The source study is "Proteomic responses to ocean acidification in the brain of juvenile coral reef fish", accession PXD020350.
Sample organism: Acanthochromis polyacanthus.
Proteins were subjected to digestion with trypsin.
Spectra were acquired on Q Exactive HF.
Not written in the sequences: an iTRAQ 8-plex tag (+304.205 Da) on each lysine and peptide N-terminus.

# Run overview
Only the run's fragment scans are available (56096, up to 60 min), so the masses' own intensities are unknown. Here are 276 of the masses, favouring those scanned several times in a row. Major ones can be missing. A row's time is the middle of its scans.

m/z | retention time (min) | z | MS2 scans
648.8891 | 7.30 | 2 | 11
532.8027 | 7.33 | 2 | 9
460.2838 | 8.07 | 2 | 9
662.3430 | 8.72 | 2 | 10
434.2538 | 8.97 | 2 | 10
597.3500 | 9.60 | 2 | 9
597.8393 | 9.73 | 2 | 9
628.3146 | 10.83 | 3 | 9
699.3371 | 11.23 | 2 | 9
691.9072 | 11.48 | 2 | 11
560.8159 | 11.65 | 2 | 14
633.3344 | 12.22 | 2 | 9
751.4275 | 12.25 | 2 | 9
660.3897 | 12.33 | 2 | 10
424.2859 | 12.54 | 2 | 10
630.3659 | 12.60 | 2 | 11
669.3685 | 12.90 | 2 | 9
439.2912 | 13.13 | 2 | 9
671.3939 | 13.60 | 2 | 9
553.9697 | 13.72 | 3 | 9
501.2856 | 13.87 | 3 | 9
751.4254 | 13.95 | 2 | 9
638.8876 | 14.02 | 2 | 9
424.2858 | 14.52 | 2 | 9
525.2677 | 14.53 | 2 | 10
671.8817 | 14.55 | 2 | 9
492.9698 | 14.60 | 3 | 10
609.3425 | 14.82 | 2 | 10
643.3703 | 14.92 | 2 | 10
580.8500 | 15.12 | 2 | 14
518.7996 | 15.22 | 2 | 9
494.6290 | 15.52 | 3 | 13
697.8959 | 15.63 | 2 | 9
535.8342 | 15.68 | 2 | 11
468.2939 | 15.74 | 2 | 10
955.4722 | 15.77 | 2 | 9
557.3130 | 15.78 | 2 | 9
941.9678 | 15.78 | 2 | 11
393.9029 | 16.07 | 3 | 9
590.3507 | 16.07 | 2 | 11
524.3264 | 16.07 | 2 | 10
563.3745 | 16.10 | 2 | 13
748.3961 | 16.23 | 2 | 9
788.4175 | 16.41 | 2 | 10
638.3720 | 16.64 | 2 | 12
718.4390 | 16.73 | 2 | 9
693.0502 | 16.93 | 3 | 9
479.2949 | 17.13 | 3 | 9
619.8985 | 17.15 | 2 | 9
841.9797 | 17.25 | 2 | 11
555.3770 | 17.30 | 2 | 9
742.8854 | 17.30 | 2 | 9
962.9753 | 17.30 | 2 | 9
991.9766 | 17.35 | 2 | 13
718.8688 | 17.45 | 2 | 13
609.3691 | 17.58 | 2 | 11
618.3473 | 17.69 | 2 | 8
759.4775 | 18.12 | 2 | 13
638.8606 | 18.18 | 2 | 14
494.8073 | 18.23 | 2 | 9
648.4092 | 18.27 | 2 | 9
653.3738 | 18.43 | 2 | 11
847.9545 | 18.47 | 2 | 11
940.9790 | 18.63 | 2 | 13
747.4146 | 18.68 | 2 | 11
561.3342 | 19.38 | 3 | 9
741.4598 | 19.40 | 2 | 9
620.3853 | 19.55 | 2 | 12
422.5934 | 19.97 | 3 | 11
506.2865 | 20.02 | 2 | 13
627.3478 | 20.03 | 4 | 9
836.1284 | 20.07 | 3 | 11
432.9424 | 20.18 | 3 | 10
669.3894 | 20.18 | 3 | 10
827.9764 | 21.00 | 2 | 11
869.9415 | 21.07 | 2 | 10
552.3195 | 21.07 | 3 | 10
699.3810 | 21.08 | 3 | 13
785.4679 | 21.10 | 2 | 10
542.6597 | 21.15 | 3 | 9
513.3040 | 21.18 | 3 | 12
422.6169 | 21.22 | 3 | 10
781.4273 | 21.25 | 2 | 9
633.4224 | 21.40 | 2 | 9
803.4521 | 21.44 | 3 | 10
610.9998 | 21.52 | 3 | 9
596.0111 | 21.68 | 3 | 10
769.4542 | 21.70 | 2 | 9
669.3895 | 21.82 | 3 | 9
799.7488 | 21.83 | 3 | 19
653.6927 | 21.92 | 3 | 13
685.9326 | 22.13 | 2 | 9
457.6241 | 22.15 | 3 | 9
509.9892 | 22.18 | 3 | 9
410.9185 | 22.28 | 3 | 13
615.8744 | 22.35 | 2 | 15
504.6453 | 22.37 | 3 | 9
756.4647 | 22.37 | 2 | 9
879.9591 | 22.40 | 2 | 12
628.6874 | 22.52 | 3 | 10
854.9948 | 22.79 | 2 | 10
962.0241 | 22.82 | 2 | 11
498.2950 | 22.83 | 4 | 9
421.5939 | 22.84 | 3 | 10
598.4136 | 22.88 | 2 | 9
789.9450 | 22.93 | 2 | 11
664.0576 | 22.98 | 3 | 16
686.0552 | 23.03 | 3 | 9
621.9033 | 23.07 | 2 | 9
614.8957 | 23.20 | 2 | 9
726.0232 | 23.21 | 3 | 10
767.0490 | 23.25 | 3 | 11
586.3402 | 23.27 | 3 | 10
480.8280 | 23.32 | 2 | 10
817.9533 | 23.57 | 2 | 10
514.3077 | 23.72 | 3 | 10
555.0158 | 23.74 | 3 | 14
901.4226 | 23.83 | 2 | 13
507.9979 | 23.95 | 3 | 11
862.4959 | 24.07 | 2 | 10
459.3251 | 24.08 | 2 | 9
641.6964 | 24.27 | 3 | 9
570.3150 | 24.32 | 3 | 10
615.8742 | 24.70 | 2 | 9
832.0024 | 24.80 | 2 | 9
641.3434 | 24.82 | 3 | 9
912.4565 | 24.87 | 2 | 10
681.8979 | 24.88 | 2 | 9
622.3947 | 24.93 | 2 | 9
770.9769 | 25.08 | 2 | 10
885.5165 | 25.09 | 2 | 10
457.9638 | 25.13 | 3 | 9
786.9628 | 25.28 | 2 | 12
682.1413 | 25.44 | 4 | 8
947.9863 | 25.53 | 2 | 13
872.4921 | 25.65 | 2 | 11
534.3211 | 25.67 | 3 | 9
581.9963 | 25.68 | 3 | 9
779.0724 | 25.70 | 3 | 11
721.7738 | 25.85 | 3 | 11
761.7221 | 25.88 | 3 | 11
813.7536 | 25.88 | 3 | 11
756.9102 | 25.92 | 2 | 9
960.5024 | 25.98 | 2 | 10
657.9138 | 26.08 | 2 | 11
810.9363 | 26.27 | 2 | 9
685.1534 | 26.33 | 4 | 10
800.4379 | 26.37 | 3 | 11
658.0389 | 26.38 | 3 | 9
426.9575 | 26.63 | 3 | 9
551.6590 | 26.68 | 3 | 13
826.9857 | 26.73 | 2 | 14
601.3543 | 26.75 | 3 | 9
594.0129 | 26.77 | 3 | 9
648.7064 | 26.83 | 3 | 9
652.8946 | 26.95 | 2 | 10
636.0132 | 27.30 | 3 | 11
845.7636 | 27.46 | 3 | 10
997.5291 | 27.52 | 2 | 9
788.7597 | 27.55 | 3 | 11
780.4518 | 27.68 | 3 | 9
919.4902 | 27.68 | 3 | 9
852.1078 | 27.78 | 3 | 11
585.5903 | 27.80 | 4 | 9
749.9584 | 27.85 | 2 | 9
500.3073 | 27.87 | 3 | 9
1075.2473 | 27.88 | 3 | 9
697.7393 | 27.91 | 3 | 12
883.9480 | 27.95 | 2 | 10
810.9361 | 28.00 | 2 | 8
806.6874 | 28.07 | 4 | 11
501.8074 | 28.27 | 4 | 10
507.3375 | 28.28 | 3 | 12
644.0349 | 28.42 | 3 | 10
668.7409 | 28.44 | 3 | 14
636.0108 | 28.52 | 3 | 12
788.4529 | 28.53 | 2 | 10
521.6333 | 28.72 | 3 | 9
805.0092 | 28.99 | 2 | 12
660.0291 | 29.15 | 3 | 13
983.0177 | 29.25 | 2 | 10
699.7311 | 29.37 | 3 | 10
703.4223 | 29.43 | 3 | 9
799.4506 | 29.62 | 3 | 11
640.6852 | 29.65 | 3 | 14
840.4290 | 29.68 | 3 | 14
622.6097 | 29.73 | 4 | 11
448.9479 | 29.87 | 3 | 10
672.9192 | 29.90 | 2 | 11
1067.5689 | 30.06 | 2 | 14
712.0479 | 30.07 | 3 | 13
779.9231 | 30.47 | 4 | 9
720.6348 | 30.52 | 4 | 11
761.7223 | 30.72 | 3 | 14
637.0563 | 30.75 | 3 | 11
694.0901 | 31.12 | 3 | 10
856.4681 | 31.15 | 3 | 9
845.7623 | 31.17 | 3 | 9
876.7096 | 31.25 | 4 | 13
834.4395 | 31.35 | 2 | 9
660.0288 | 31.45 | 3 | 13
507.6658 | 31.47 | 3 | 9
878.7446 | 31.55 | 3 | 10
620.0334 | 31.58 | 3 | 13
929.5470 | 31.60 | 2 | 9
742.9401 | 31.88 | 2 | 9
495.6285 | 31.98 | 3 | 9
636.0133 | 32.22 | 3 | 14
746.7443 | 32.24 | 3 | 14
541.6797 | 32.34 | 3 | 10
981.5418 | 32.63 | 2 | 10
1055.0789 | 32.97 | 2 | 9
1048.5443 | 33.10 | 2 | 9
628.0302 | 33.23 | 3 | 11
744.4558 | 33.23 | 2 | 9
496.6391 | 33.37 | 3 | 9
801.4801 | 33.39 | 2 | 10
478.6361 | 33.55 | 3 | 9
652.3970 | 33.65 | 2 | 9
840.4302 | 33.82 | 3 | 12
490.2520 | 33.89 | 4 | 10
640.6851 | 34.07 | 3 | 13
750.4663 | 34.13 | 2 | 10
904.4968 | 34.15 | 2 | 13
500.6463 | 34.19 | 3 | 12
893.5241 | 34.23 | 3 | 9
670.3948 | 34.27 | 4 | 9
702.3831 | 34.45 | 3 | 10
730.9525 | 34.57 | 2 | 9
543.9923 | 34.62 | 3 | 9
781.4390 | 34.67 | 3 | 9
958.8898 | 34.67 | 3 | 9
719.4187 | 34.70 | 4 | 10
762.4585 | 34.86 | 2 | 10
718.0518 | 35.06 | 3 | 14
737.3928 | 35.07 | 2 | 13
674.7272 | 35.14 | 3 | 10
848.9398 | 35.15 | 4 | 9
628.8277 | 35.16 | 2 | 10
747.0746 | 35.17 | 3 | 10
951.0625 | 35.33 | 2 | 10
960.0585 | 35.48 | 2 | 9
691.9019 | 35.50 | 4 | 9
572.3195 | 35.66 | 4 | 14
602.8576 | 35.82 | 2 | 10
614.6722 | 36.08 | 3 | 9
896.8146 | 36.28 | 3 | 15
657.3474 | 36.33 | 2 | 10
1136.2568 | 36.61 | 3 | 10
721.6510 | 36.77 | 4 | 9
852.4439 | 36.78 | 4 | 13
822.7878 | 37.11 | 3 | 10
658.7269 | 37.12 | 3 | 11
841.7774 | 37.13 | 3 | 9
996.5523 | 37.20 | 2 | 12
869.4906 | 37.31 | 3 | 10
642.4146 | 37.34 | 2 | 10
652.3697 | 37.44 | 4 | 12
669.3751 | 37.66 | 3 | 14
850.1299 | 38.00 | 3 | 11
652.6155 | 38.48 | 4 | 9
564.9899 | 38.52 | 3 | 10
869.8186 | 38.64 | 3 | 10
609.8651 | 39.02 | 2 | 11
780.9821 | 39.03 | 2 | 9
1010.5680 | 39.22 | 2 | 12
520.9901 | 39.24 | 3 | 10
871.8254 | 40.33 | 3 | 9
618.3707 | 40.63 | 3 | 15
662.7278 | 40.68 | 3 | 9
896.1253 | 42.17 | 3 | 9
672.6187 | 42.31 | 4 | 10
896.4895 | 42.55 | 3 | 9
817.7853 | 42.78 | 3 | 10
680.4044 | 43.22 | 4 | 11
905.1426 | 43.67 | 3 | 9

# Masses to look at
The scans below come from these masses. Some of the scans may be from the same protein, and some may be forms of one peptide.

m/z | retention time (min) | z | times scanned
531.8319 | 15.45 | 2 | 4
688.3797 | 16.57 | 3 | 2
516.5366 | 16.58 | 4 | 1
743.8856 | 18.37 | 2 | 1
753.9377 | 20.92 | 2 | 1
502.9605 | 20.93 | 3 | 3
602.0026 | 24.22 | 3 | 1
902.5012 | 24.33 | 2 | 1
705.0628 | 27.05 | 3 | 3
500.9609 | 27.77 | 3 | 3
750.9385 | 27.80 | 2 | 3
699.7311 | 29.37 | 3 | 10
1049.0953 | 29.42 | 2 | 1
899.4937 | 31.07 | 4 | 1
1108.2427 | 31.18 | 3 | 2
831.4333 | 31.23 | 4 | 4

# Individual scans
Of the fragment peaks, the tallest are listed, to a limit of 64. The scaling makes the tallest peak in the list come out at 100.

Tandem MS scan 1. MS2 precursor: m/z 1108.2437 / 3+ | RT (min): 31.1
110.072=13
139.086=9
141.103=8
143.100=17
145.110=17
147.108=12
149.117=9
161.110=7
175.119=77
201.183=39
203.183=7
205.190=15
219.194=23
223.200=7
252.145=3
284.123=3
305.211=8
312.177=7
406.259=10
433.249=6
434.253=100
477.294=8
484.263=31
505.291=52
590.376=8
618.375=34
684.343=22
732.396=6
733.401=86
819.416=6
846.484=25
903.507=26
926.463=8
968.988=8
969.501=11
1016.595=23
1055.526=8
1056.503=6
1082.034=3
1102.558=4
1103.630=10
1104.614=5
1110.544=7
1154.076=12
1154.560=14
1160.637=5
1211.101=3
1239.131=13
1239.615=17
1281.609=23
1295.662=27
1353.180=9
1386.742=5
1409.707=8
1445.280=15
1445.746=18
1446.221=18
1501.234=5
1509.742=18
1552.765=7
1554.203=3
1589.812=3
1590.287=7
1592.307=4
Peak annotations:
- 175.119: y1 +R
- 312.177: y2 +H
- 484.263: y4 +AT
- 684.343: y6 +AE
- 926.463: y8 +LE
- 1055.526: y9 +E
- 1281.609: y11 +PE
- 819.416: y14 2+ +ISR
- 968.988: y17 2+ +GIE
- 1082.034: y19 2+ +PE
- 1110.544: y20 2+ +G
- 1154.076: y21 2+ +S
- 1239.131: y23 2+ +GI
- 1295.662: y24 2+ +L
- 1353.180: y25 2+ +D
- 1409.707: y26 2+ +L
- 434.253: b1 +E
- 505.291: b2 +A
- 618.375: b3 +L
- 733.401: b4 +D
- 846.484: b5 +L
- 903.507: b6 +G
- 1016.595: b7 +I
- 1103.630: b8 +S
- 1160.637: b9 +G
- 1386.742: b11 +PE
- 406.259: a1
- 477.294: a2
- 590.376: a3
- 1102.558: precursor-NH3 3+
- 284.123: GPE internal
- 110.072: Imm-H
- 305.211: whole tag
Sequences that fit:
- EALDLGISGPEGIEISRPEELEAEATHR [very strong, 99%]
Source protein: Dihydropyrimidinase like 5a (A0A3Q1FEZ1)

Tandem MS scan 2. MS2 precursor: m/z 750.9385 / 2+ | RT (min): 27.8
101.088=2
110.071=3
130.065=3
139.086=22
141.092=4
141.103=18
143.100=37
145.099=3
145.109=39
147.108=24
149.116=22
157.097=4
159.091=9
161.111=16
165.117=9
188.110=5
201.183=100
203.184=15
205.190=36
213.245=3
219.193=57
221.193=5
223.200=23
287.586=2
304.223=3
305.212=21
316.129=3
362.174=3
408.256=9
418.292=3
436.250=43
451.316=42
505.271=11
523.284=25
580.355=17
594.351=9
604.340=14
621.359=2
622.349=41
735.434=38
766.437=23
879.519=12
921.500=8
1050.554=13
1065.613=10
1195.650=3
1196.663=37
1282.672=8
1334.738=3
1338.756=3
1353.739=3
Peak annotations:
- 451.316: y1 +K
- 580.355: y2 +E
- 766.437: y3 +W
- 879.519: y4 +I
- 1065.613: y6 +SV
- 436.250: b1 +M
- 523.284: b2 +S
- 622.349: b3 +V
- 735.434: b4 +I
- 1050.554: b6 +WE
- 505.271: b2-H2O
- 604.340: b3-H2O
- 408.256: a1
- 594.351: a3
- 159.091: Imm-W
- 305.212: whole tag
Sequences that fit:
- MSVIWEK [very strong, 99%]
Source protein: Dihydropyrimidinase like 5a (A0A3Q1FEZ1)

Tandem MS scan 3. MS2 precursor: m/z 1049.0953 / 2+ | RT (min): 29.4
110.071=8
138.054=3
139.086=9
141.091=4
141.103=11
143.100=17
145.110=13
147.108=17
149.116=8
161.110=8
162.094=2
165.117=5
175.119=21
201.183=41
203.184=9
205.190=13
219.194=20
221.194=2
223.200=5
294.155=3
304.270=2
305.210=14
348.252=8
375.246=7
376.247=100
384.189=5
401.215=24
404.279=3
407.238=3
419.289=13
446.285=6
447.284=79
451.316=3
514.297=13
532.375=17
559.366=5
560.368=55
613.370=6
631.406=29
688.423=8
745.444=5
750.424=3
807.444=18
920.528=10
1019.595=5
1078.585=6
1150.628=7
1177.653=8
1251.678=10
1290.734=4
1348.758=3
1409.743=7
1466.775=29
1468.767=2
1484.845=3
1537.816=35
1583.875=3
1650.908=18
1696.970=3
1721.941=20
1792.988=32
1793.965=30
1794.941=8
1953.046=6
Peak annotations:
- 175.119: y1 +R
- 401.215: y3 +PE
- 514.297: y4 +L
- 613.370: y5 +V
- 750.424: y6 +H
- 807.444: y7 +G
- 920.528: y8 +I
- 1019.595: y9 +V
- 1150.628: y10 +M
- 1251.678: y11 +T
- 1409.743: y13 +GT
- 1466.775: y14 +G
- 1537.816: y15 +A
- 1650.908: y16 +L
- 1721.941: y17 +A
- 376.247: b1 +A
- 447.284: b2 +A
- 560.368: b3 +L
- 631.406: b4 +A
- 688.423: b5 +G
- 745.444: b6 +G
- 1078.585: b9 +TTM
- 1177.653: b10 +V
- 1290.734: b11 +I
- 1583.875: b14 +GHV
- 1696.970: b15 +L
- 384.189: y3-NH3
- 348.252: a1
- 419.289: a2
- 532.375: a3
- 294.155: GHV internal
- 407.238: VIGH internal
- 110.071: Imm-H
- 305.210: whole tag
Sequences that fit:
- AALAGGTTMVIGHVLPER [very strong, 99%]
Source protein: Dihydropyrimidinase like 5a (A0A3Q1FEZ1)

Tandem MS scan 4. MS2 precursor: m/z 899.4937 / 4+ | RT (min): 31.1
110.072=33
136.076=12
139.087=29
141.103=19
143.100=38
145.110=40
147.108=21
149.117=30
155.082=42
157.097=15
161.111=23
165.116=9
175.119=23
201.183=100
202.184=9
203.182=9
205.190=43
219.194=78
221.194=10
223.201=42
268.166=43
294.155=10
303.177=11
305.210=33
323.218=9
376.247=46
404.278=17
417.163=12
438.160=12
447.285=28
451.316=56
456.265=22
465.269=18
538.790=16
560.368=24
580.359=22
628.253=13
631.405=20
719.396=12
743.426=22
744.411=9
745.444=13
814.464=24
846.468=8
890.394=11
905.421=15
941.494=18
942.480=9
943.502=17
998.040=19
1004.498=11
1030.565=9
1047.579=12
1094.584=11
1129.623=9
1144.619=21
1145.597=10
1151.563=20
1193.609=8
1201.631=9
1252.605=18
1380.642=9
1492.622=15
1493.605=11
Peak annotations:
- 451.316: y1 +K
- 580.359: y2 +E
- 743.426: y3 +Y
- 814.464: y4 +A
- 943.502: y5 +E
- 941.494: y13 2+
- 998.040: y14 2+ +L
- 1047.579: y15 2+ +V
- 744.411: y16 3+ +H
- 1144.619: y17 2+ +G
- 376.247: b1 +A
- 447.285: b2 +A
- 560.368: b3 +L
- 631.405: b4 +A
- 745.444: b6 +GG
- 1094.584: b9 +TTM[Oxidation]
- 294.155: GHV internal
- 110.072: Imm-H
- 136.076: Imm-Y
- 305.210: whole tag
Sequences that fit:
- AALAGGTTM[Oxidation]VIGHVLPERNESLLEAYEK selected as M+1 [very strong, 99%]
Source protein: Dihydropyrimidinase like 5a (A0A3Q1FEZ1)

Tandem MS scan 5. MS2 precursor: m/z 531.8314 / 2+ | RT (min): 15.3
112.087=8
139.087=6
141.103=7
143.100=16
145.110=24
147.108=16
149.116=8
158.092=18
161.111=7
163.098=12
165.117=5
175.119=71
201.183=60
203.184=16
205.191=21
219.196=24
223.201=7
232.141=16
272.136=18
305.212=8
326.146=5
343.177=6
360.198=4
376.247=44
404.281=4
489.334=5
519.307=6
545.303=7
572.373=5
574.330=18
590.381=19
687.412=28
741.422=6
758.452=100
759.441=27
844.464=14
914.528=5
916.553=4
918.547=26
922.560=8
Peak annotations:
- 175.119: y1 +R
- 360.198: y3 +AN
- 574.330: y5 +TI
- 687.412: y6 +I
- 376.247: b1 +A
- 489.334: b2 +I
- 590.381: b3 +T
- 158.092: y1-NH3
- 272.136: y2-NH3
- 572.373: b3-H2O
- 112.087: Imm-R-NH3
- 305.212: whole tag
Sequences that fit:
- AITIANR [strong, 95%]
Source protein: Dihydropyrimidinase like 5a (A0A3Q1FEZ1)

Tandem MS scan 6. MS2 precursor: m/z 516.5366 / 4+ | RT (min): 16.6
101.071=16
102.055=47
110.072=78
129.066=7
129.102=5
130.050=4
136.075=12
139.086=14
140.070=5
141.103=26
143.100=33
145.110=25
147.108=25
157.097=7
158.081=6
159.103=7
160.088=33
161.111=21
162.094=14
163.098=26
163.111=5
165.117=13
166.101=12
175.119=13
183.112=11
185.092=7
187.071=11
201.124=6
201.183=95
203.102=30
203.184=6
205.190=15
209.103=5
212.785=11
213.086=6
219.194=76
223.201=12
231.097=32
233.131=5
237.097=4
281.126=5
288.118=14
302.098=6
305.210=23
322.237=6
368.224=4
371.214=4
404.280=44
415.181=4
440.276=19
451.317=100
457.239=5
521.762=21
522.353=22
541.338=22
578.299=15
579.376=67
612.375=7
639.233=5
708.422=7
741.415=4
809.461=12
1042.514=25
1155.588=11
Peak annotations:
- 451.317: y1 +K
- 522.353: y2 +A
- 579.376: y3 +G
- 708.422: y4 +E
- 809.461: y5 +T
- 404.280: b1 +V
- 541.338: b2 +H
- 612.375: b3 +A
- 741.415: b4 +E
- 371.214: b4 2+
- 457.239: b6 2+ +N[Deamidated]G
- 1042.514: b7 +E
- 521.762: b7 2+
- 1155.588: b8 +L
- 578.299: b8 2+
- 288.118: TEG internal
- 302.098: EN[Deamidated]G internal
- 415.181: N[Deamidated]GEL internal
- 102.055: Imm-E
- 110.072: Imm-H
- 305.210: whole tag
Sequences that fit:
- VHAEN[Deamidated]GELVTEGAK [strong, 95%]
Source protein: Dihydropyrimidinase like 5a (A0A3Q1FEZ1)

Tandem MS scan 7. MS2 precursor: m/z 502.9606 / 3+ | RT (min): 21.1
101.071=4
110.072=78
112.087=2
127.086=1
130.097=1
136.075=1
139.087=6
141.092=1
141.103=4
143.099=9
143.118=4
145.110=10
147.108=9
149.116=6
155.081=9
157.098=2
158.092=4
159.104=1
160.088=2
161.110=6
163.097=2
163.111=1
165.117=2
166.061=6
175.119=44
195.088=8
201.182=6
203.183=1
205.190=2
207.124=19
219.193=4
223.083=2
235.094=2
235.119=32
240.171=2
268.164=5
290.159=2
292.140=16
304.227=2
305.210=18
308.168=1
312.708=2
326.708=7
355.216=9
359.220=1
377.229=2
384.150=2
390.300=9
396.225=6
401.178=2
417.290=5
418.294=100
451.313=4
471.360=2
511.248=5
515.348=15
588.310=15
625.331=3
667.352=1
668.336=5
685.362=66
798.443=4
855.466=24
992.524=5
Peak annotations:
- 175.119: y1 +R
- 588.310: y5
- 685.362: y6 +P
- 798.443: y7 +L
- 855.466: y8 +G
- 992.524: y9 +H
- 418.294: b1 +I
- 515.348: b2 +P
- 326.708: b3 2+ +H
- 355.216: b4 2+ +G
- 158.092: y1-NH3
- 401.178: y3-NH3
- 667.352: y6-H2O
- 668.336: y6-NH3
- 390.300: a1
- 127.086: PG-CO internal
- 155.081: PG internal
- 195.088: HG internal
- 207.124: PH-CO internal
- 235.119: PH internal
- 268.164: GLP internal
- 292.140: PHG internal
- 308.168: HGL internal
- 396.225: PGIQ internal
- 511.248: PGIQD internal
- 101.071: Imm-Q
- 110.072: Imm-H
- 112.087: Imm-R-NH3
- 305.210: whole tag
Sequences that fit:
- IPHGLPGIQDR [very strong, 99%]
Source protein: Dihydropyrimidinase like 5a (A0A3Q1FEZ1)

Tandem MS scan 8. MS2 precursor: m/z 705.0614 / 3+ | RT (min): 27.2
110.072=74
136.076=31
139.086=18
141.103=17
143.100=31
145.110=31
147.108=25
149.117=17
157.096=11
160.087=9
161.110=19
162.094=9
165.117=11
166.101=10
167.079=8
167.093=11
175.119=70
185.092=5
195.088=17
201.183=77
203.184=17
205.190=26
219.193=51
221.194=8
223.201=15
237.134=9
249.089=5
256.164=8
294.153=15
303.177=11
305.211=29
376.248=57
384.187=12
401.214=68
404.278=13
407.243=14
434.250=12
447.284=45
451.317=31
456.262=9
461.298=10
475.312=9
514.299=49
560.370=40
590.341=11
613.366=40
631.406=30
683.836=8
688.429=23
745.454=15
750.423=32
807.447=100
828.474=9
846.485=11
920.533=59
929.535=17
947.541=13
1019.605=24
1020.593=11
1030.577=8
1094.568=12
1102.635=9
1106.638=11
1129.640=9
Compared with scan 3, this peptide measures about 15.99 Da heavier. Recurring here: scan 3's y1, y3, y4, y5, y6, y7, y8 and y9. Shifted by that mass: that scan's b9 to 1094.568.
Peak annotations:
- 175.119: y1 +R
- 401.214: y3 +PE
- 514.299: y4 +L
- 613.366: y5 +V
- 750.423: y6 +H
- 807.447: y7 +G
- 920.533: y8 +I
- 1019.605: y9 +V
- 376.248: b1 +A
- 447.284: b2 +A
- 560.370: b3 +L
- 631.406: b4 +A
- 688.429: b5 +G
- 745.454: b6 +G
- 846.485: b7 +T
- 947.541: b8 +T
- 1094.568: b9 +M[Oxidation]
- 384.187: y3-NH3
- 1102.635: y10-CH4SO
- 828.474: b7-H2O
- 929.535: b8-H2O
- 1030.577: b9-CH4SO
- 167.093: GH-CO internal
- 195.088: GH internal
- 237.134: HV internal
- 249.089: TM[Oxidation] internal
- 256.164: ALA internal
- 294.153: GHV internal
- 407.243: VIGH internal
- 110.072: Imm-H
- 305.211: whole tag
Sequences that fit:
- AALAGGTTM[Oxidation]VIGHVLPER [very strong, 99%]
Source protein: Dihydropyrimidinase like 5a (A0A3Q1FEZ1)

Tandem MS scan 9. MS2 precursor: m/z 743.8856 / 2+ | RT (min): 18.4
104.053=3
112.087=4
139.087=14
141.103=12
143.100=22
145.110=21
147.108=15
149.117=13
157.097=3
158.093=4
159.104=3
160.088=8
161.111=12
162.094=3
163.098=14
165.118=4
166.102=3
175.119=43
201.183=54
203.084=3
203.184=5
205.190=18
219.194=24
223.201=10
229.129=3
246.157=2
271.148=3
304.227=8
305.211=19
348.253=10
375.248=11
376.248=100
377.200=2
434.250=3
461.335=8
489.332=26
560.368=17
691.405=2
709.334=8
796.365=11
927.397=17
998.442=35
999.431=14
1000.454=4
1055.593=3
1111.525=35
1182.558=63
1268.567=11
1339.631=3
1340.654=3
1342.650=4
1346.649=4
Peak annotations:
- 175.119: y1 +R
- 246.157: y2 +A
- 377.200: y3 +M
- 709.334: y7
- 796.365: y8 +S
- 927.397: y9 +M
- 998.442: y10 +A
- 1111.525: y11 +I
- 376.248: b1 +A
- 489.332: b2 +I
- 560.368: b3 +A
- 691.405: b4 +M
- 158.093: y1-NH3
- 229.129: y2-NH3
- 348.253: a1
- 461.335: a2
- 203.084: AM internal
- 104.053: Imm-M
- 112.087: Imm-R-NH3
- 305.211: whole tag
Sequences that fit:
- AIAMSSSSAMAR [very strong, 99%]
Source protein: Dihydropyrimidinase like 5a (A0A3Q1FEZ1)

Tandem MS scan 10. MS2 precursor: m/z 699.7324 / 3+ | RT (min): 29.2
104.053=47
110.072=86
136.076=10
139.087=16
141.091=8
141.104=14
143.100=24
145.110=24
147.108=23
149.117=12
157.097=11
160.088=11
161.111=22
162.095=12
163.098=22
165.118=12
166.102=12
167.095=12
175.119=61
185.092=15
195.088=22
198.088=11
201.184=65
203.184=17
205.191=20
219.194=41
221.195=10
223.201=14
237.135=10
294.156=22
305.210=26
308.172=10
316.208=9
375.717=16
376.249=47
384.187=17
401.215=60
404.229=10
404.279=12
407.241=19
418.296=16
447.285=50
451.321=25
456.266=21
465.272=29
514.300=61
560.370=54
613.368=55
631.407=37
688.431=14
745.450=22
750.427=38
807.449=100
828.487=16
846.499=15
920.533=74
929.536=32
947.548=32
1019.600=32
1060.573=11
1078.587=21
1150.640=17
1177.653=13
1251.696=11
Same neutral mass as scan 3, in a different charge state and at about the same time. The peaks in common include scan 3's y4, y5, y6, y7, y8, y9, y10 and y11.
Peak annotations:
- 175.119: y1 +R
- 401.215: y3 +PE
- 514.300: y4 +L
- 613.368: y5 +V
- 750.427: y6 +H
- 375.717: y6 2+
- 807.449: y7 +G
- 404.229: y7 2+
- 920.533: y8 +I
- 1019.600: y9 +V
- 1150.640: y10 +M
- 1251.696: y11 +T
- 376.249: b1 +A
- 447.285: b2 +A
- 560.370: b3 +L
- 631.407: b4 +A
- 688.431: b5 +G
- 745.450: b6 +G
- 846.499: b7 +T
- 947.548: b8 +T
- 1078.587: b9 +M
- 1177.653: b10 +V
- 384.187: y3-NH3
- 828.487: b7-H2O
- 929.536: b8-H2O
- 1060.573: b9-H2O
- 167.095: GH-CO internal
- 195.088: GH internal
- 237.135: HV internal
- 294.156: GHV internal
- 308.172: IGH internal
- 407.241: VIGH internal
- 104.053: Imm-M
- 110.072: Imm-H
Sequences that fit:
- AALAGGTTMVIGHVLPER [very strong, 99%]
Source protein: Dihydropyrimidinase like 5a (A0A3Q1FEZ1)

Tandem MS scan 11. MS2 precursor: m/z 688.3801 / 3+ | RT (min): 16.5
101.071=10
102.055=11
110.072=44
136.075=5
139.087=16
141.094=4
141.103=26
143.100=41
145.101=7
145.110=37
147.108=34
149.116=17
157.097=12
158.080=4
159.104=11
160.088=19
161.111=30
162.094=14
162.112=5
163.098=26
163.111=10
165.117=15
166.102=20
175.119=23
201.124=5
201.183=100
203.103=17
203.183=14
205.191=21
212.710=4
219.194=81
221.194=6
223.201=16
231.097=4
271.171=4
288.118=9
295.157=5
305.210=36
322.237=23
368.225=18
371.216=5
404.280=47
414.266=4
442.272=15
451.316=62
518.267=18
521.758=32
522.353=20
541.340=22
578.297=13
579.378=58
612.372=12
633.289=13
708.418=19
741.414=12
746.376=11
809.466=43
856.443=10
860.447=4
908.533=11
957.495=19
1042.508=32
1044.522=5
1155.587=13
Same neutral mass as scan 6, at another charge and at about the same time. The peaks in common include that scan's b7 2+, b8, b8 2+, y1, y2, y3, y4 and y5.
Peak annotations:
- 451.316: y1 +K
- 522.353: y2 +A
- 579.378: y3 +G
- 708.418: y4 +E
- 809.466: y5 +T
- 908.533: y6 +V
- 404.280: b1 +V
- 541.340: b2 +H
- 271.171: b2 2+
- 612.372: b3 +A
- 741.414: b4 +E
- 371.216: b4 2+
- 856.443: b5 +N[Deamidated]
- 1042.508: b7 +GE
- 521.758: b7 2+
- 1155.587: b8 +L
- 578.297: b8 2+
- 288.118: TEG internal
- 102.055: Imm-E
- 110.072: Imm-H
- 305.210: whole tag
Sequences that fit:
- VHAEN[Deamidated]GELVTEGAK [very strong, 99%]
Source protein: Dihydropyrimidinase like 5a (A0A3Q1FEZ1)

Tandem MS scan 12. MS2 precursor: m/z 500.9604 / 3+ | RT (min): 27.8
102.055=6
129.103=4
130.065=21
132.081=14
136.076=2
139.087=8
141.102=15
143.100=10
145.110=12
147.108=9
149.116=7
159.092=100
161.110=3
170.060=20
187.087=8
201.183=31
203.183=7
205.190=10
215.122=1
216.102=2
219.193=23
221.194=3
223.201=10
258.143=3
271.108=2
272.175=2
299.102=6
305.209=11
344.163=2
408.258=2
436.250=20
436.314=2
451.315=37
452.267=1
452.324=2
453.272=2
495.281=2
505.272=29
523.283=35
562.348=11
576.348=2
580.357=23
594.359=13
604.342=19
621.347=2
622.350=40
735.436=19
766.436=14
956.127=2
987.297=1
Same neutral mass as scan 2, in a different charge state and at about the same time. Shared peaks include scan 2's b1, b2, b3, b4, y1, y2 and y3.
Peak annotations:
- 451.315: y1 +K
- 580.357: y2 +E
- 766.436: y3 +W
- 436.250: b1 +M
- 523.283: b2 +S
- 622.350: b3 +V
- 735.436: b4 +I
- 562.348: y2-H2O
- 505.272: b2-H2O
- 604.342: b3-H2O
- 408.258: a1
- 594.359: a3
- 495.281: precursor-NH3 3+
- 102.055: Imm-E
- 159.092: Imm-W
- 305.209: whole tag
Sequences that fit:
- MSVIWEK [very strong, 99%]
Source protein: Dihydropyrimidinase like 5a (A0A3Q1FEZ1)

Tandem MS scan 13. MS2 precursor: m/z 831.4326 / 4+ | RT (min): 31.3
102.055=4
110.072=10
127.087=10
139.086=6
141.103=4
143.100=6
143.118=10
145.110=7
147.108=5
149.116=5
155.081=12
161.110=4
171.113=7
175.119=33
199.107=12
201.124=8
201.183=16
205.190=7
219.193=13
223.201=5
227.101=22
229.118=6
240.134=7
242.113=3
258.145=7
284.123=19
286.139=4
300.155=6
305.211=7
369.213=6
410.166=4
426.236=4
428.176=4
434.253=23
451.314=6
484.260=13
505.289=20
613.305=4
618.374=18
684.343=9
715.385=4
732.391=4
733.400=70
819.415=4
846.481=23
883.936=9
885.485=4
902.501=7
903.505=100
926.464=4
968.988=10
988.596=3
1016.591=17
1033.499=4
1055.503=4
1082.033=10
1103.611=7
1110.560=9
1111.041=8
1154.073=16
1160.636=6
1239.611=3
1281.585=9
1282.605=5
The same neutral mass as scan 1, at another charge and at about the same time. Shared peaks include scan 1's y8, y9, y11, y14 2+, y17 2+, y19 2+, y20 2+ and y21 2+.
Peak annotations:
- 175.119: y1 +R
- 484.260: y4 +ATH
- 613.305: y5 +E
- 684.343: y6 +A
- 926.464: y8 +LE
- 1055.503: y9 +E
- 1281.585: y11 +PE
- 819.415: y14 2+ +ISR
- 883.936: y15 2+ +E
- 968.988: y17 2+ +GI
- 1033.499: y18 2+ +E
- 1082.033: y19 2+ +P
- 1110.560: y20 2+ +G
- 1154.073: y21 2+ +S
- 434.253: b1 +E
- 505.289: b2 +A
- 618.374: b3 +L
- 733.400: b4 +D
- 846.481: b5 +L
- 903.505: b6 +G
- 1016.591: b7 +I
- 1103.611: b8 +S
- 1160.636: b9 +G
- 715.385: b4-H2O
- 885.485: b6-H2O
- 988.596: a7
- 127.087: GP-CO internal
- 143.118: LG-CO internal
- 155.081: GP internal
- 171.113: LG internal
- 199.107: PE-CO internal
- 201.124: IS internal
- 227.101: PE internal
- 229.118: LD internal
- 240.134: GIS-H2O internal
- 242.113: SGP internal
- 258.145: GIS internal
- 284.123: GPE internal
- 286.139: DLG internal
- 300.155: ALD internal
- 102.055: Imm-E
- 110.072: Imm-H
- 305.211: whole tag
Sequences that fit:
- EALDLGISGPEGIEISRPEELEAEATHR [very strong, 99%]
Source protein: Dihydropyrimidinase like 5a (A0A3Q1FEZ1)

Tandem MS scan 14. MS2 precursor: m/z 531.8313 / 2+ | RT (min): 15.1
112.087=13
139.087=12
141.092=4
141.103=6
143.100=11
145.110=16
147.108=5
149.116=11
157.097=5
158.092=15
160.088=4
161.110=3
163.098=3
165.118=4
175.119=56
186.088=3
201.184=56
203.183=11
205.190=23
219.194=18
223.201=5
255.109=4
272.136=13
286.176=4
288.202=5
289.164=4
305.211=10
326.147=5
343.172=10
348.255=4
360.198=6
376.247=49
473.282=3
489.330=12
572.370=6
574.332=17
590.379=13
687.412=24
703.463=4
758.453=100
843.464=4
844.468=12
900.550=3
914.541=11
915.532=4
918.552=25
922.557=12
The same precursor as scan 5 and at about the same time. The peaks in common include scan 5's b1, b2, b3, y1, y3, y5 and y6.
Peak annotations:
- 175.119: y1 +R
- 289.164: y2 +N
- 360.198: y3 +A
- 473.282: y4 +I
- 574.332: y5 +T
- 687.412: y6 +I
- 376.247: b1 +A
- 489.330: b2 +I
- 590.379: b3 +T
- 703.463: b4 +I
- 158.092: y1-NH3
- 272.136: y2-NH3
- 343.172: y3-NH3
- 572.370: b3-H2O
- 348.255: a1
- 286.176: TIA internal
- 112.087: Imm-R-NH3
- 305.211: whole tag
Sequences that fit:
- AITIANR [very strong, 99%]
Source protein: Dihydropyrimidinase like 5a (A0A3Q1FEZ1)

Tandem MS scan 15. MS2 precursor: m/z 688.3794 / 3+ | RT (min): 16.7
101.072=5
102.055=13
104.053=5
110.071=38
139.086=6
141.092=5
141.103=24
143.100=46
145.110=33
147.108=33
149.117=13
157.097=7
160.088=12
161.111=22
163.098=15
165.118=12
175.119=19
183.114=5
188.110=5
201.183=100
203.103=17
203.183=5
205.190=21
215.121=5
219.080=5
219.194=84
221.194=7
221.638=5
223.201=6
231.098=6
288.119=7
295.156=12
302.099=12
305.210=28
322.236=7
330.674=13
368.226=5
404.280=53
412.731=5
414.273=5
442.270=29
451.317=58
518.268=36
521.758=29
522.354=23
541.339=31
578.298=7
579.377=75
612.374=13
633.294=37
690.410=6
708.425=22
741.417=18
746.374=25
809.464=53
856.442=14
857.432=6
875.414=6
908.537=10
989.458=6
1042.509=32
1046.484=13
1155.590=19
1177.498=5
Same neutral mass as scan 6, at another charge and at about the same time. The peaks in common include that scan's b7 2+, b8, b8 2+, y1, y2, y3, y4 and y5.
Peak annotations:
- 451.317: y1 +K
- 522.354: y2 +A
- 579.377: y3 +G
- 708.425: y4 +E
- 809.464: y5 +T
- 908.537: y6 +V
- 404.280: b1 +V
- 541.339: b2 +H
- 612.374: b3 +A
- 741.417: b4 +E
- 856.442: b5 +N[Deamidated]
- 1042.509: b7 +GE
- 521.758: b7 2+
- 1155.590: b8 +L
- 578.298: b8 2+
- 690.410: y4-H2O
- 288.119: TEG internal
- 302.099: EN[Deamidated]G internal
- 102.055: Imm-E
- 110.071: Imm-H
- 305.210: whole tag
Sequences that fit:
- VHAEN[Deamidated]GELVTEGAK [very strong, 99%]
Source protein: Dihydropyrimidinase like 5a (A0A3Q1FEZ1)

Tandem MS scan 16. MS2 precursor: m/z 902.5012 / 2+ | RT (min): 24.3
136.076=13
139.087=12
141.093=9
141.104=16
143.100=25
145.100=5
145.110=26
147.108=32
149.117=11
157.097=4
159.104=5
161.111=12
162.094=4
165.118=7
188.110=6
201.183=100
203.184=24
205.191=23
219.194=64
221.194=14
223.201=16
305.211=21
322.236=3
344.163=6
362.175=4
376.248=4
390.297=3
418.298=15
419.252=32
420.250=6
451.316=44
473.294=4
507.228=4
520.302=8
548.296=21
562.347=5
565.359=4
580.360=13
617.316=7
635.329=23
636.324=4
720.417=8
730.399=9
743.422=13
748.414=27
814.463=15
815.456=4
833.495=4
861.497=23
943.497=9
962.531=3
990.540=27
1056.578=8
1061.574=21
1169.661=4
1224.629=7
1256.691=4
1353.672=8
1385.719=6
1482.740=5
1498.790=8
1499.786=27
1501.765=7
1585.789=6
Peak annotations:
- 451.316: y1 +K
- 580.360: y2 +E
- 743.422: y3 +Y
- 814.463: y4 +A
- 943.497: y5 +E
- 1056.578: y6 +L
- 1169.661: y7 +L
- 1256.691: y8 +S
- 1385.719: y9 +E
- 419.252: b1 +N
- 548.296: b2 +E
- 635.329: b3 +S
- 748.414: b4 +L
- 861.497: b5 +L
- 990.540: b6 +E
- 1061.574: b7 +A
- 1224.629: b8 +Y
- 1353.672: b9 +E
- 562.347: y2-H2O
- 617.316: b3-H2O
- 730.399: b4-H2O
- 520.302: a2
- 720.417: a4
- 833.495: a5
- 136.076: Imm-Y
- 305.211: whole tag
Sequences that fit:
- NESLLEAYEK [very strong, 99%]
Source protein: Dihydropyrimidinase like 5a (A0A3Q1FEZ1)

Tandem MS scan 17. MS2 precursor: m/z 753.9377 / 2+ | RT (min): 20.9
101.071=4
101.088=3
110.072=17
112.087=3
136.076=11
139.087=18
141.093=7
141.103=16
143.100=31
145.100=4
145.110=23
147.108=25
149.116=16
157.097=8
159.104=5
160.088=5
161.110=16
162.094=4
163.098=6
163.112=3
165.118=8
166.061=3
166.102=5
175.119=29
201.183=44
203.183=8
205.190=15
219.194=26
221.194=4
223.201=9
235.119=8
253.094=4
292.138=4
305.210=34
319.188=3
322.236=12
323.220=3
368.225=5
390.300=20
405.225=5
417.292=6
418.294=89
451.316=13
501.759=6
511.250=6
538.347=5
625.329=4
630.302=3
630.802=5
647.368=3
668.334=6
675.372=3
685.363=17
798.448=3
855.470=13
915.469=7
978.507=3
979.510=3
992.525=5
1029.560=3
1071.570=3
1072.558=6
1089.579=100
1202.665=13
Same neutral mass as scan 7, at another charge and at about the same time. The peaks in common include scan 7's b1, y1, y6, y7, y8 and y9.
Peak annotations:
- 175.119: y1 +R
- 685.363: y6
- 798.448: y7 +L
- 855.470: y8 +G
- 992.525: y9 +H
- 1089.579: y10 +P
- 418.294: b1 +I
- 668.334: y6-NH3
- 1071.570: y10-H2O
- 1072.558: y10-NH3
- 390.300: a1
- 292.138: PHG internal
- 405.225: PHGL internal
- 511.250: PGIQD internal
- 101.071: Imm-Q
- 110.072: Imm-H
- 112.087: Imm-R-NH3
- 305.210: whole tag
Sequences that fit:
- IPHGLPGIQDR [very strong, 99%]
Source protein: Dihydropyrimidinase like 5a (A0A3Q1FEZ1)

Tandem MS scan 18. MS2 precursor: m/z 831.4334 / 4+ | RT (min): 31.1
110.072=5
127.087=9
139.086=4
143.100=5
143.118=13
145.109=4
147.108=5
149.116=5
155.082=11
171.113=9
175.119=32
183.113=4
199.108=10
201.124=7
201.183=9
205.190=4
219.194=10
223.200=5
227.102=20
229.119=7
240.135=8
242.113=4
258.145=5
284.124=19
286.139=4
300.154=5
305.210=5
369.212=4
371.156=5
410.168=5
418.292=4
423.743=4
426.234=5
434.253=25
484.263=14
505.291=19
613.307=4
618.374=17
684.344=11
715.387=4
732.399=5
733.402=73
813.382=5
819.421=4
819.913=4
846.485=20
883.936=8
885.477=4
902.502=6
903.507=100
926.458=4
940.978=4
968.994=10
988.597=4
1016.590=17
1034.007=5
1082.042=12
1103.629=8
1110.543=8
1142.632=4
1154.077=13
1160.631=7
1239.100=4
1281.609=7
Same precursor as scan 13 and at about the same time. Shared peaks include scan 13's y8, y11, y14 2+, y15 2+, y17 2+, y19 2+, y20 2+ and y21 2+.
Peak annotations:
- 175.119: y1 +R
- 484.263: y4 +ATH
- 613.307: y5 +E
- 684.344: y6 +A
- 813.382: y7 +E
- 926.458: y8 +L
- 1281.609: y11 +PEE
- 819.421: y14 2+ +ISR
- 883.936: y15 2+ +E
- 968.994: y17 2+ +GI
- 1082.042: y19 2+ +PE
- 1110.543: y20 2+ +G
- 1154.077: y21 2+ +S
- 1239.100: y23 2+ +GI
- 434.253: b1 +E
- 505.291: b2 +A
- 618.374: b3 +L
- 733.402: b4 +D
- 846.485: b5 +L
- 903.507: b6 +G
- 1016.590: b7 +I
- 1103.629: b8 +S
- 1160.631: b9 +G
- 715.387: b4-H2O
- 1142.632: b9-H2O
- 988.597: a7
- 127.087: GP-CO internal
- 143.118: LG-CO internal
- 155.082: GP internal
- 171.113: LG internal
- 183.113: IS-H2O internal
- 199.108: PE-CO internal
- 201.124: IS internal
- 227.102: PE internal
- 229.119: LD internal
- 240.135: GIS-H2O internal
- 242.113: SGP internal
- 258.145: GIS internal
- 284.124: GPE internal
- 286.139: DLG internal
- 300.154: ALD internal
- 371.156: SGPE internal
- 110.072: Imm-H
- 305.210: whole tag
Sequences that fit:
- EALDLGISGPEGIEISRPEELEAEATHR [very strong, 99%]
Source protein: Dihydropyrimidinase like 5a (A0A3Q1FEZ1)

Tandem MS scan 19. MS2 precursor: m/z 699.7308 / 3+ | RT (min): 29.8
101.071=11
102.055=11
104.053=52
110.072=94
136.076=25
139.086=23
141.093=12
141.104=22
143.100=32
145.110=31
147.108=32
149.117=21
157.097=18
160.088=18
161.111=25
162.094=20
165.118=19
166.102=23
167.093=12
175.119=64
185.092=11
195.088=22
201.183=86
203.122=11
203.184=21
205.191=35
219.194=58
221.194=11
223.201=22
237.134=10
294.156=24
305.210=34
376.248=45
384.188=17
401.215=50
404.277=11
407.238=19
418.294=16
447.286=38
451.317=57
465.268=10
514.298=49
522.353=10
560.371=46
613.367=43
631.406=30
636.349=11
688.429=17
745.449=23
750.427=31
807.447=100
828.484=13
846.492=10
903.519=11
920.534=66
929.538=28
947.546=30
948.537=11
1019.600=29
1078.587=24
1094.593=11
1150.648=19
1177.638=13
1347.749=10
Same precursor as scan 10. Shared peaks include scan 10's y3, y4, y5, y6, y7, y8, y9 and y10.
Peak annotations:
- 175.119: y1 +R
- 401.215: y3 +PE
- 514.298: y4 +L
- 613.367: y5 +V
- 750.427: y6 +H
- 807.447: y7 +G
- 920.534: y8 +I
- 1019.600: y9 +V
- 1150.648: y10 +M
- 376.248: b1 +A
- 447.286: b2 +A
- 560.371: b3 +L
- 631.406: b4 +A
- 688.429: b5 +G
- 745.449: b6 +G
- 846.492: b7 +T
- 947.546: b8 +T
- 1078.587: b9 +M
- 1347.749: b12 +VIG
- 384.188: y3-NH3
- 828.484: b7-H2O
- 929.538: b8-H2O
- 167.093: GH-CO internal
- 195.088: GH internal
- 237.134: HV internal
- 294.156: GHV internal
- 407.238: VIGH internal
- 102.055: Imm-E
- 104.053: Imm-M
- 110.072: Imm-H
- 305.210: whole tag
Sequences that fit:
- AALAGGTTMVIGHVLPER [very strong, 99%]
Source protein: Dihydropyrimidinase like 5a (A0A3Q1FEZ1)

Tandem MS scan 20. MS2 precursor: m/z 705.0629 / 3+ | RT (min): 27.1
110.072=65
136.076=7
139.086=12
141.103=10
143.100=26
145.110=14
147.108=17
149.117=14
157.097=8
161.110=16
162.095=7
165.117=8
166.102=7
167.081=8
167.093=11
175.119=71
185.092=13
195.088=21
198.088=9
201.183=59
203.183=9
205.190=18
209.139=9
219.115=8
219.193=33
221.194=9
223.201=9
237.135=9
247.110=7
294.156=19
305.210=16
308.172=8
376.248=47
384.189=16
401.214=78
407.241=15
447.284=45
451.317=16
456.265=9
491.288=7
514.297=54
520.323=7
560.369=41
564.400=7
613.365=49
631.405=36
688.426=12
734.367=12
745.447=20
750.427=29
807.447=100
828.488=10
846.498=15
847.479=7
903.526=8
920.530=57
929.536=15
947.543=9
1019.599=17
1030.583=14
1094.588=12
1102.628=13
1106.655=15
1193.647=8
The same precursor as scan 8 and at about the same time. The peaks in common include that scan's y1, y3, y4, y5, y6, y7, y8 and y9.
Peak annotations:
- 175.119: y1 +R
- 401.214: y3 +PE
- 514.297: y4 +L
- 613.365: y5 +V
- 750.427: y6 +H
- 807.447: y7 +G
- 920.530: y8 +I
- 1019.599: y9 +V
- 376.248: b1 +A
- 447.284: b2 +A
- 560.369: b3 +L
- 631.405: b4 +A
- 688.426: b5 +G
- 745.447: b6 +G
- 846.498: b7 +T
- 947.543: b8 +T
- 1094.588: b9 +M[Oxidation]
- 1193.647: b10 +V
- 384.189: y3-NH3
- 1102.628: y10-CH4SO
- 828.488: b7-H2O
- 929.536: b8-H2O
- 1030.583: b9-CH4SO
- 167.093: GH-CO internal
- 195.088: GH internal
- 209.139: HV-CO internal
- 219.115: M[Oxidation]V-CO internal
- 237.135: HV internal
- 247.110: M[Oxidation]V internal
- 294.156: GHV internal
- 308.172: IGH internal
- 407.241: VIGH internal
- 110.072: Imm-H
- 305.210: whole tag
Sequences that fit:
- AALAGGTTM[Oxidation]VIGHVLPER [very strong, 99%]
Source protein: Dihydropyrimidinase like 5a (A0A3Q1FEZ1)

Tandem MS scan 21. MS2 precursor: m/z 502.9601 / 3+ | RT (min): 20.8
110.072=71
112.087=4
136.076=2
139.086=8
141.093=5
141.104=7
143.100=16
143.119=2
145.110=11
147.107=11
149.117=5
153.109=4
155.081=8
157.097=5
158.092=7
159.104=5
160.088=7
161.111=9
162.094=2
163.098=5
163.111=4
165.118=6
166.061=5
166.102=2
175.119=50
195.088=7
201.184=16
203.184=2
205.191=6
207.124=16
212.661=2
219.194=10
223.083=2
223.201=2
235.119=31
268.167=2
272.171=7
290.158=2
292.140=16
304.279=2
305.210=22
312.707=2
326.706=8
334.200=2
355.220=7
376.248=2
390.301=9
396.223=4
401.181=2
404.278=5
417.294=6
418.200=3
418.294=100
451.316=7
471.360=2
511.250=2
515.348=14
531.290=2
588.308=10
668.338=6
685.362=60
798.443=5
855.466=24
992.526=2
The same precursor as scan 7 and at about the same time. Shared peaks include that scan's b3 2+, b4 2+, y1, y5, y6, y7, y8 and y9.
Peak annotations:
- 175.119: y1 +R
- 418.200: y3 +QD
- 531.290: y4 +I
- 588.308: y5 +G
- 685.362: y6 +P
- 798.443: y7 +L
- 855.466: y8 +G
- 992.526: y9 +H
- 418.294: b1 +I
- 515.348: b2 +P
- 326.706: b3 2+ +H
- 355.220: b4 2+ +G
- 158.092: y1-NH3
- 401.181: y3-NH3
- 668.338: y6-NH3
- 390.301: a1
- 155.081: PG internal
- 195.088: HG internal
- 207.124: PH-CO internal
- 235.119: PH internal
- 268.167: GLP internal
- 292.140: PHG internal
- 396.223: PGIQ internal
- 511.250: PGIQD internal
- 110.072: Imm-H
- 112.087: Imm-R-NH3
- 305.210: whole tag
Sequences that fit:
- IPHGLPGIQDR [very strong, 99%]
Source protein: Dihydropyrimidinase like 5a (A0A3Q1FEZ1)

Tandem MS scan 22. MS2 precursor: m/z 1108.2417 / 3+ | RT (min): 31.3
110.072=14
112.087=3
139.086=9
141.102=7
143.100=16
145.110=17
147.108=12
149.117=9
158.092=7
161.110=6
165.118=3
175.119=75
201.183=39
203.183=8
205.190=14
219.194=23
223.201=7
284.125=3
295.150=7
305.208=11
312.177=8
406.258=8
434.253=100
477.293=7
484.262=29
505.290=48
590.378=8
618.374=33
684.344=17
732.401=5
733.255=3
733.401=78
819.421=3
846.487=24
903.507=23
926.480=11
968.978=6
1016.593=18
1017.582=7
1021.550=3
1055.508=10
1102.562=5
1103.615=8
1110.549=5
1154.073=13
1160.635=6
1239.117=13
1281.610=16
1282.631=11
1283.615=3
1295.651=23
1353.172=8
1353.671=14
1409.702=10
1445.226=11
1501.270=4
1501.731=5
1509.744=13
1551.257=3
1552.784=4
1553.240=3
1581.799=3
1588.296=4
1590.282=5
Same neutral mass as scan 18, at another charge and at about the same time. Shared peaks include scan 18's y4, y6, y11, y14 2+, y17 2+, y20 2+, y21 2+ and y23 2+.
Peak annotations:
- 175.119: y1 +R
- 312.177: y2 +H
- 484.262: y4 +AT
- 684.344: y6 +AE
- 926.480: y8 +LE
- 1055.508: y9 +E
- 1281.610: y11 +PE
- 819.421: y14 2+ +ISR
- 968.978: y17 2+ +GIE
- 1110.549: y20 2+ +GPE
- 1154.073: y21 2+ +S
- 1239.117: y23 2+ +GI
- 1295.651: y24 2+ +L
- 1353.172: y25 2+ +D
- 1409.702: y26 2+ +L
- 1445.226: y27 2+ +A
- 434.253: b1 +E
- 505.290: b2 +A
- 618.374: b3 +L
- 733.401: b4 +D
- 846.487: b5 +L
- 903.507: b6 +G
- 1016.593: b7 +I
- 1103.615: b8 +S
- 1160.635: b9 +G
- 1021.550: b17 2+
- 158.092: y1-NH3
- 295.150: y2-NH3
- 406.258: a1
- 477.293: a2
- 590.378: a3
- 1102.562: precursor-NH3 3+
- 284.125: GPE internal
- 110.072: Imm-H
- 112.087: Imm-R-NH3
- 1353.671: y25 2+ 13C
Sequences that fit:
- EALDLGISGPEGIEISRPEELEAEATHR [very strong, 99%]
Source protein: Dihydropyrimidinase like 5a (A0A3Q1FEZ1)

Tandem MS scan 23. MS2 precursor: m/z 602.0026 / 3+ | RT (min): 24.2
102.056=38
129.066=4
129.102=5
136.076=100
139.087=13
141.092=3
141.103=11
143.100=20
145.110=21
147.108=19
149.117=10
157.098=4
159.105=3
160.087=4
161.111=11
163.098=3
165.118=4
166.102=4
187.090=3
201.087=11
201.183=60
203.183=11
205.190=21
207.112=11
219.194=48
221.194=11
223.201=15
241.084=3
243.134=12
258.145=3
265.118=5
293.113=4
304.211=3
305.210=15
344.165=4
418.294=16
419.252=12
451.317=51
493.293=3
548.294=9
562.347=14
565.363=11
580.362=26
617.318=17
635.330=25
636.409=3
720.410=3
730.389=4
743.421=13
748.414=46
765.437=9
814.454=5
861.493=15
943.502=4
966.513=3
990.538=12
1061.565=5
The same neutral mass as scan 16, in a different charge state and at about the same time. The peaks in common include that scan's b5, b6, b7, y1, y2, y3, y4 and y5.
Peak annotations:
- 451.317: y1 +K
- 580.362: y2 +E
- 743.421: y3 +Y
- 814.454: y4 +A
- 943.502: y5 +E
- 419.252: b1 +N
- 548.294: b2 +E
- 635.330: b3 +S
- 748.414: b4 +L
- 861.493: b5 +L
- 990.538: b6 +E
- 1061.565: b7 +A
- 562.347: y2-H2O
- 617.318: b3-H2O
- 730.389: b4-H2O
- 201.087: EA internal
- 243.134: LE internal
- 265.118: YE-CO internal
- 293.113: YE internal
- 102.056: Imm-E
- 136.076: Imm-Y
- 305.210: whole tag
Sequences that fit:
- NESLLEAYEK [very strong, 99%]
Source protein: Dihydropyrimidinase like 5a (A0A3Q1FEZ1)

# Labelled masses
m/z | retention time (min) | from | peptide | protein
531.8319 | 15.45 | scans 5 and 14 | AITIANR | Dihydropyrimidinase like 5a (A0A3Q1FEZ1)
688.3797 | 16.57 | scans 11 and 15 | VHAEN[Deamidated]GELVTEGAK | Dihydropyrimidinase like 5a (A0A3Q1FEZ1)
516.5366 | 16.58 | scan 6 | VHAEN[Deamidated]GELVTEGAK | Dihydropyrimidinase like 5a (A0A3Q1FEZ1)
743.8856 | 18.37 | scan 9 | AIAMSSSSAMAR | Dihydropyrimidinase like 5a (A0A3Q1FEZ1)
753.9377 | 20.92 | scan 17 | IPHGLPGIQDR | Dihydropyrimidinase like 5a (A0A3Q1FEZ1)
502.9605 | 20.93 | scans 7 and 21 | IPHGLPGIQDR | Dihydropyrimidinase like 5a (A0A3Q1FEZ1)
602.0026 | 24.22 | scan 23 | NESLLEAYEK | Dihydropyrimidinase like 5a (A0A3Q1FEZ1)
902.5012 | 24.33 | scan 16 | NESLLEAYEK | Dihydropyrimidinase like 5a (A0A3Q1FEZ1)
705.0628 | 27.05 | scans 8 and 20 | AALAGGTTM[Oxidation]VIGHVLPER | Dihydropyrimidinase like 5a (A0A3Q1FEZ1)
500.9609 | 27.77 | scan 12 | MSVIWEK | Dihydropyrimidinase like 5a (A0A3Q1FEZ1)
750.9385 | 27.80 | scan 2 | MSVIWEK | Dihydropyrimidinase like 5a (A0A3Q1FEZ1)
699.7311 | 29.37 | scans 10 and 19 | AALAGGTTMVIGHVLPER | Dihydropyrimidinase like 5a (A0A3Q1FEZ1)
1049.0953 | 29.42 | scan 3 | AALAGGTTMVIGHVLPER | Dihydropyrimidinase like 5a (A0A3Q1FEZ1)
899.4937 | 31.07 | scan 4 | AALAGGTTM[Oxidation]VIGHVLPERNESLLEAYEK selected as M+1 | Dihydropyrimidinase like 5a (A0A3Q1FEZ1)
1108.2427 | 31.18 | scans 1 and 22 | EALDLGISGPEGIEISRPEELEAEATHR | Dihydropyrimidinase like 5a (A0A3Q1FEZ1)
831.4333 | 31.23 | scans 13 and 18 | EALDLGISGPEGIEISRPEELEAEATHR | Dihydropyrimidinase like 5a (A0A3Q1FEZ1)

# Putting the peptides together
- Scans 1, 2, 3, 4, 5, 6, 7, 8, 9, 10, 11, 12, 13, 14, 15, 16, 17, 18, 19, 20, 21, 22 and 23: 9 peptides of Dihydropyrimidinase like 5a (A0A3Q1FEZ1). These scans cover residues 6-17, 96-123, 198-246 and 352-369 of its 572 residues.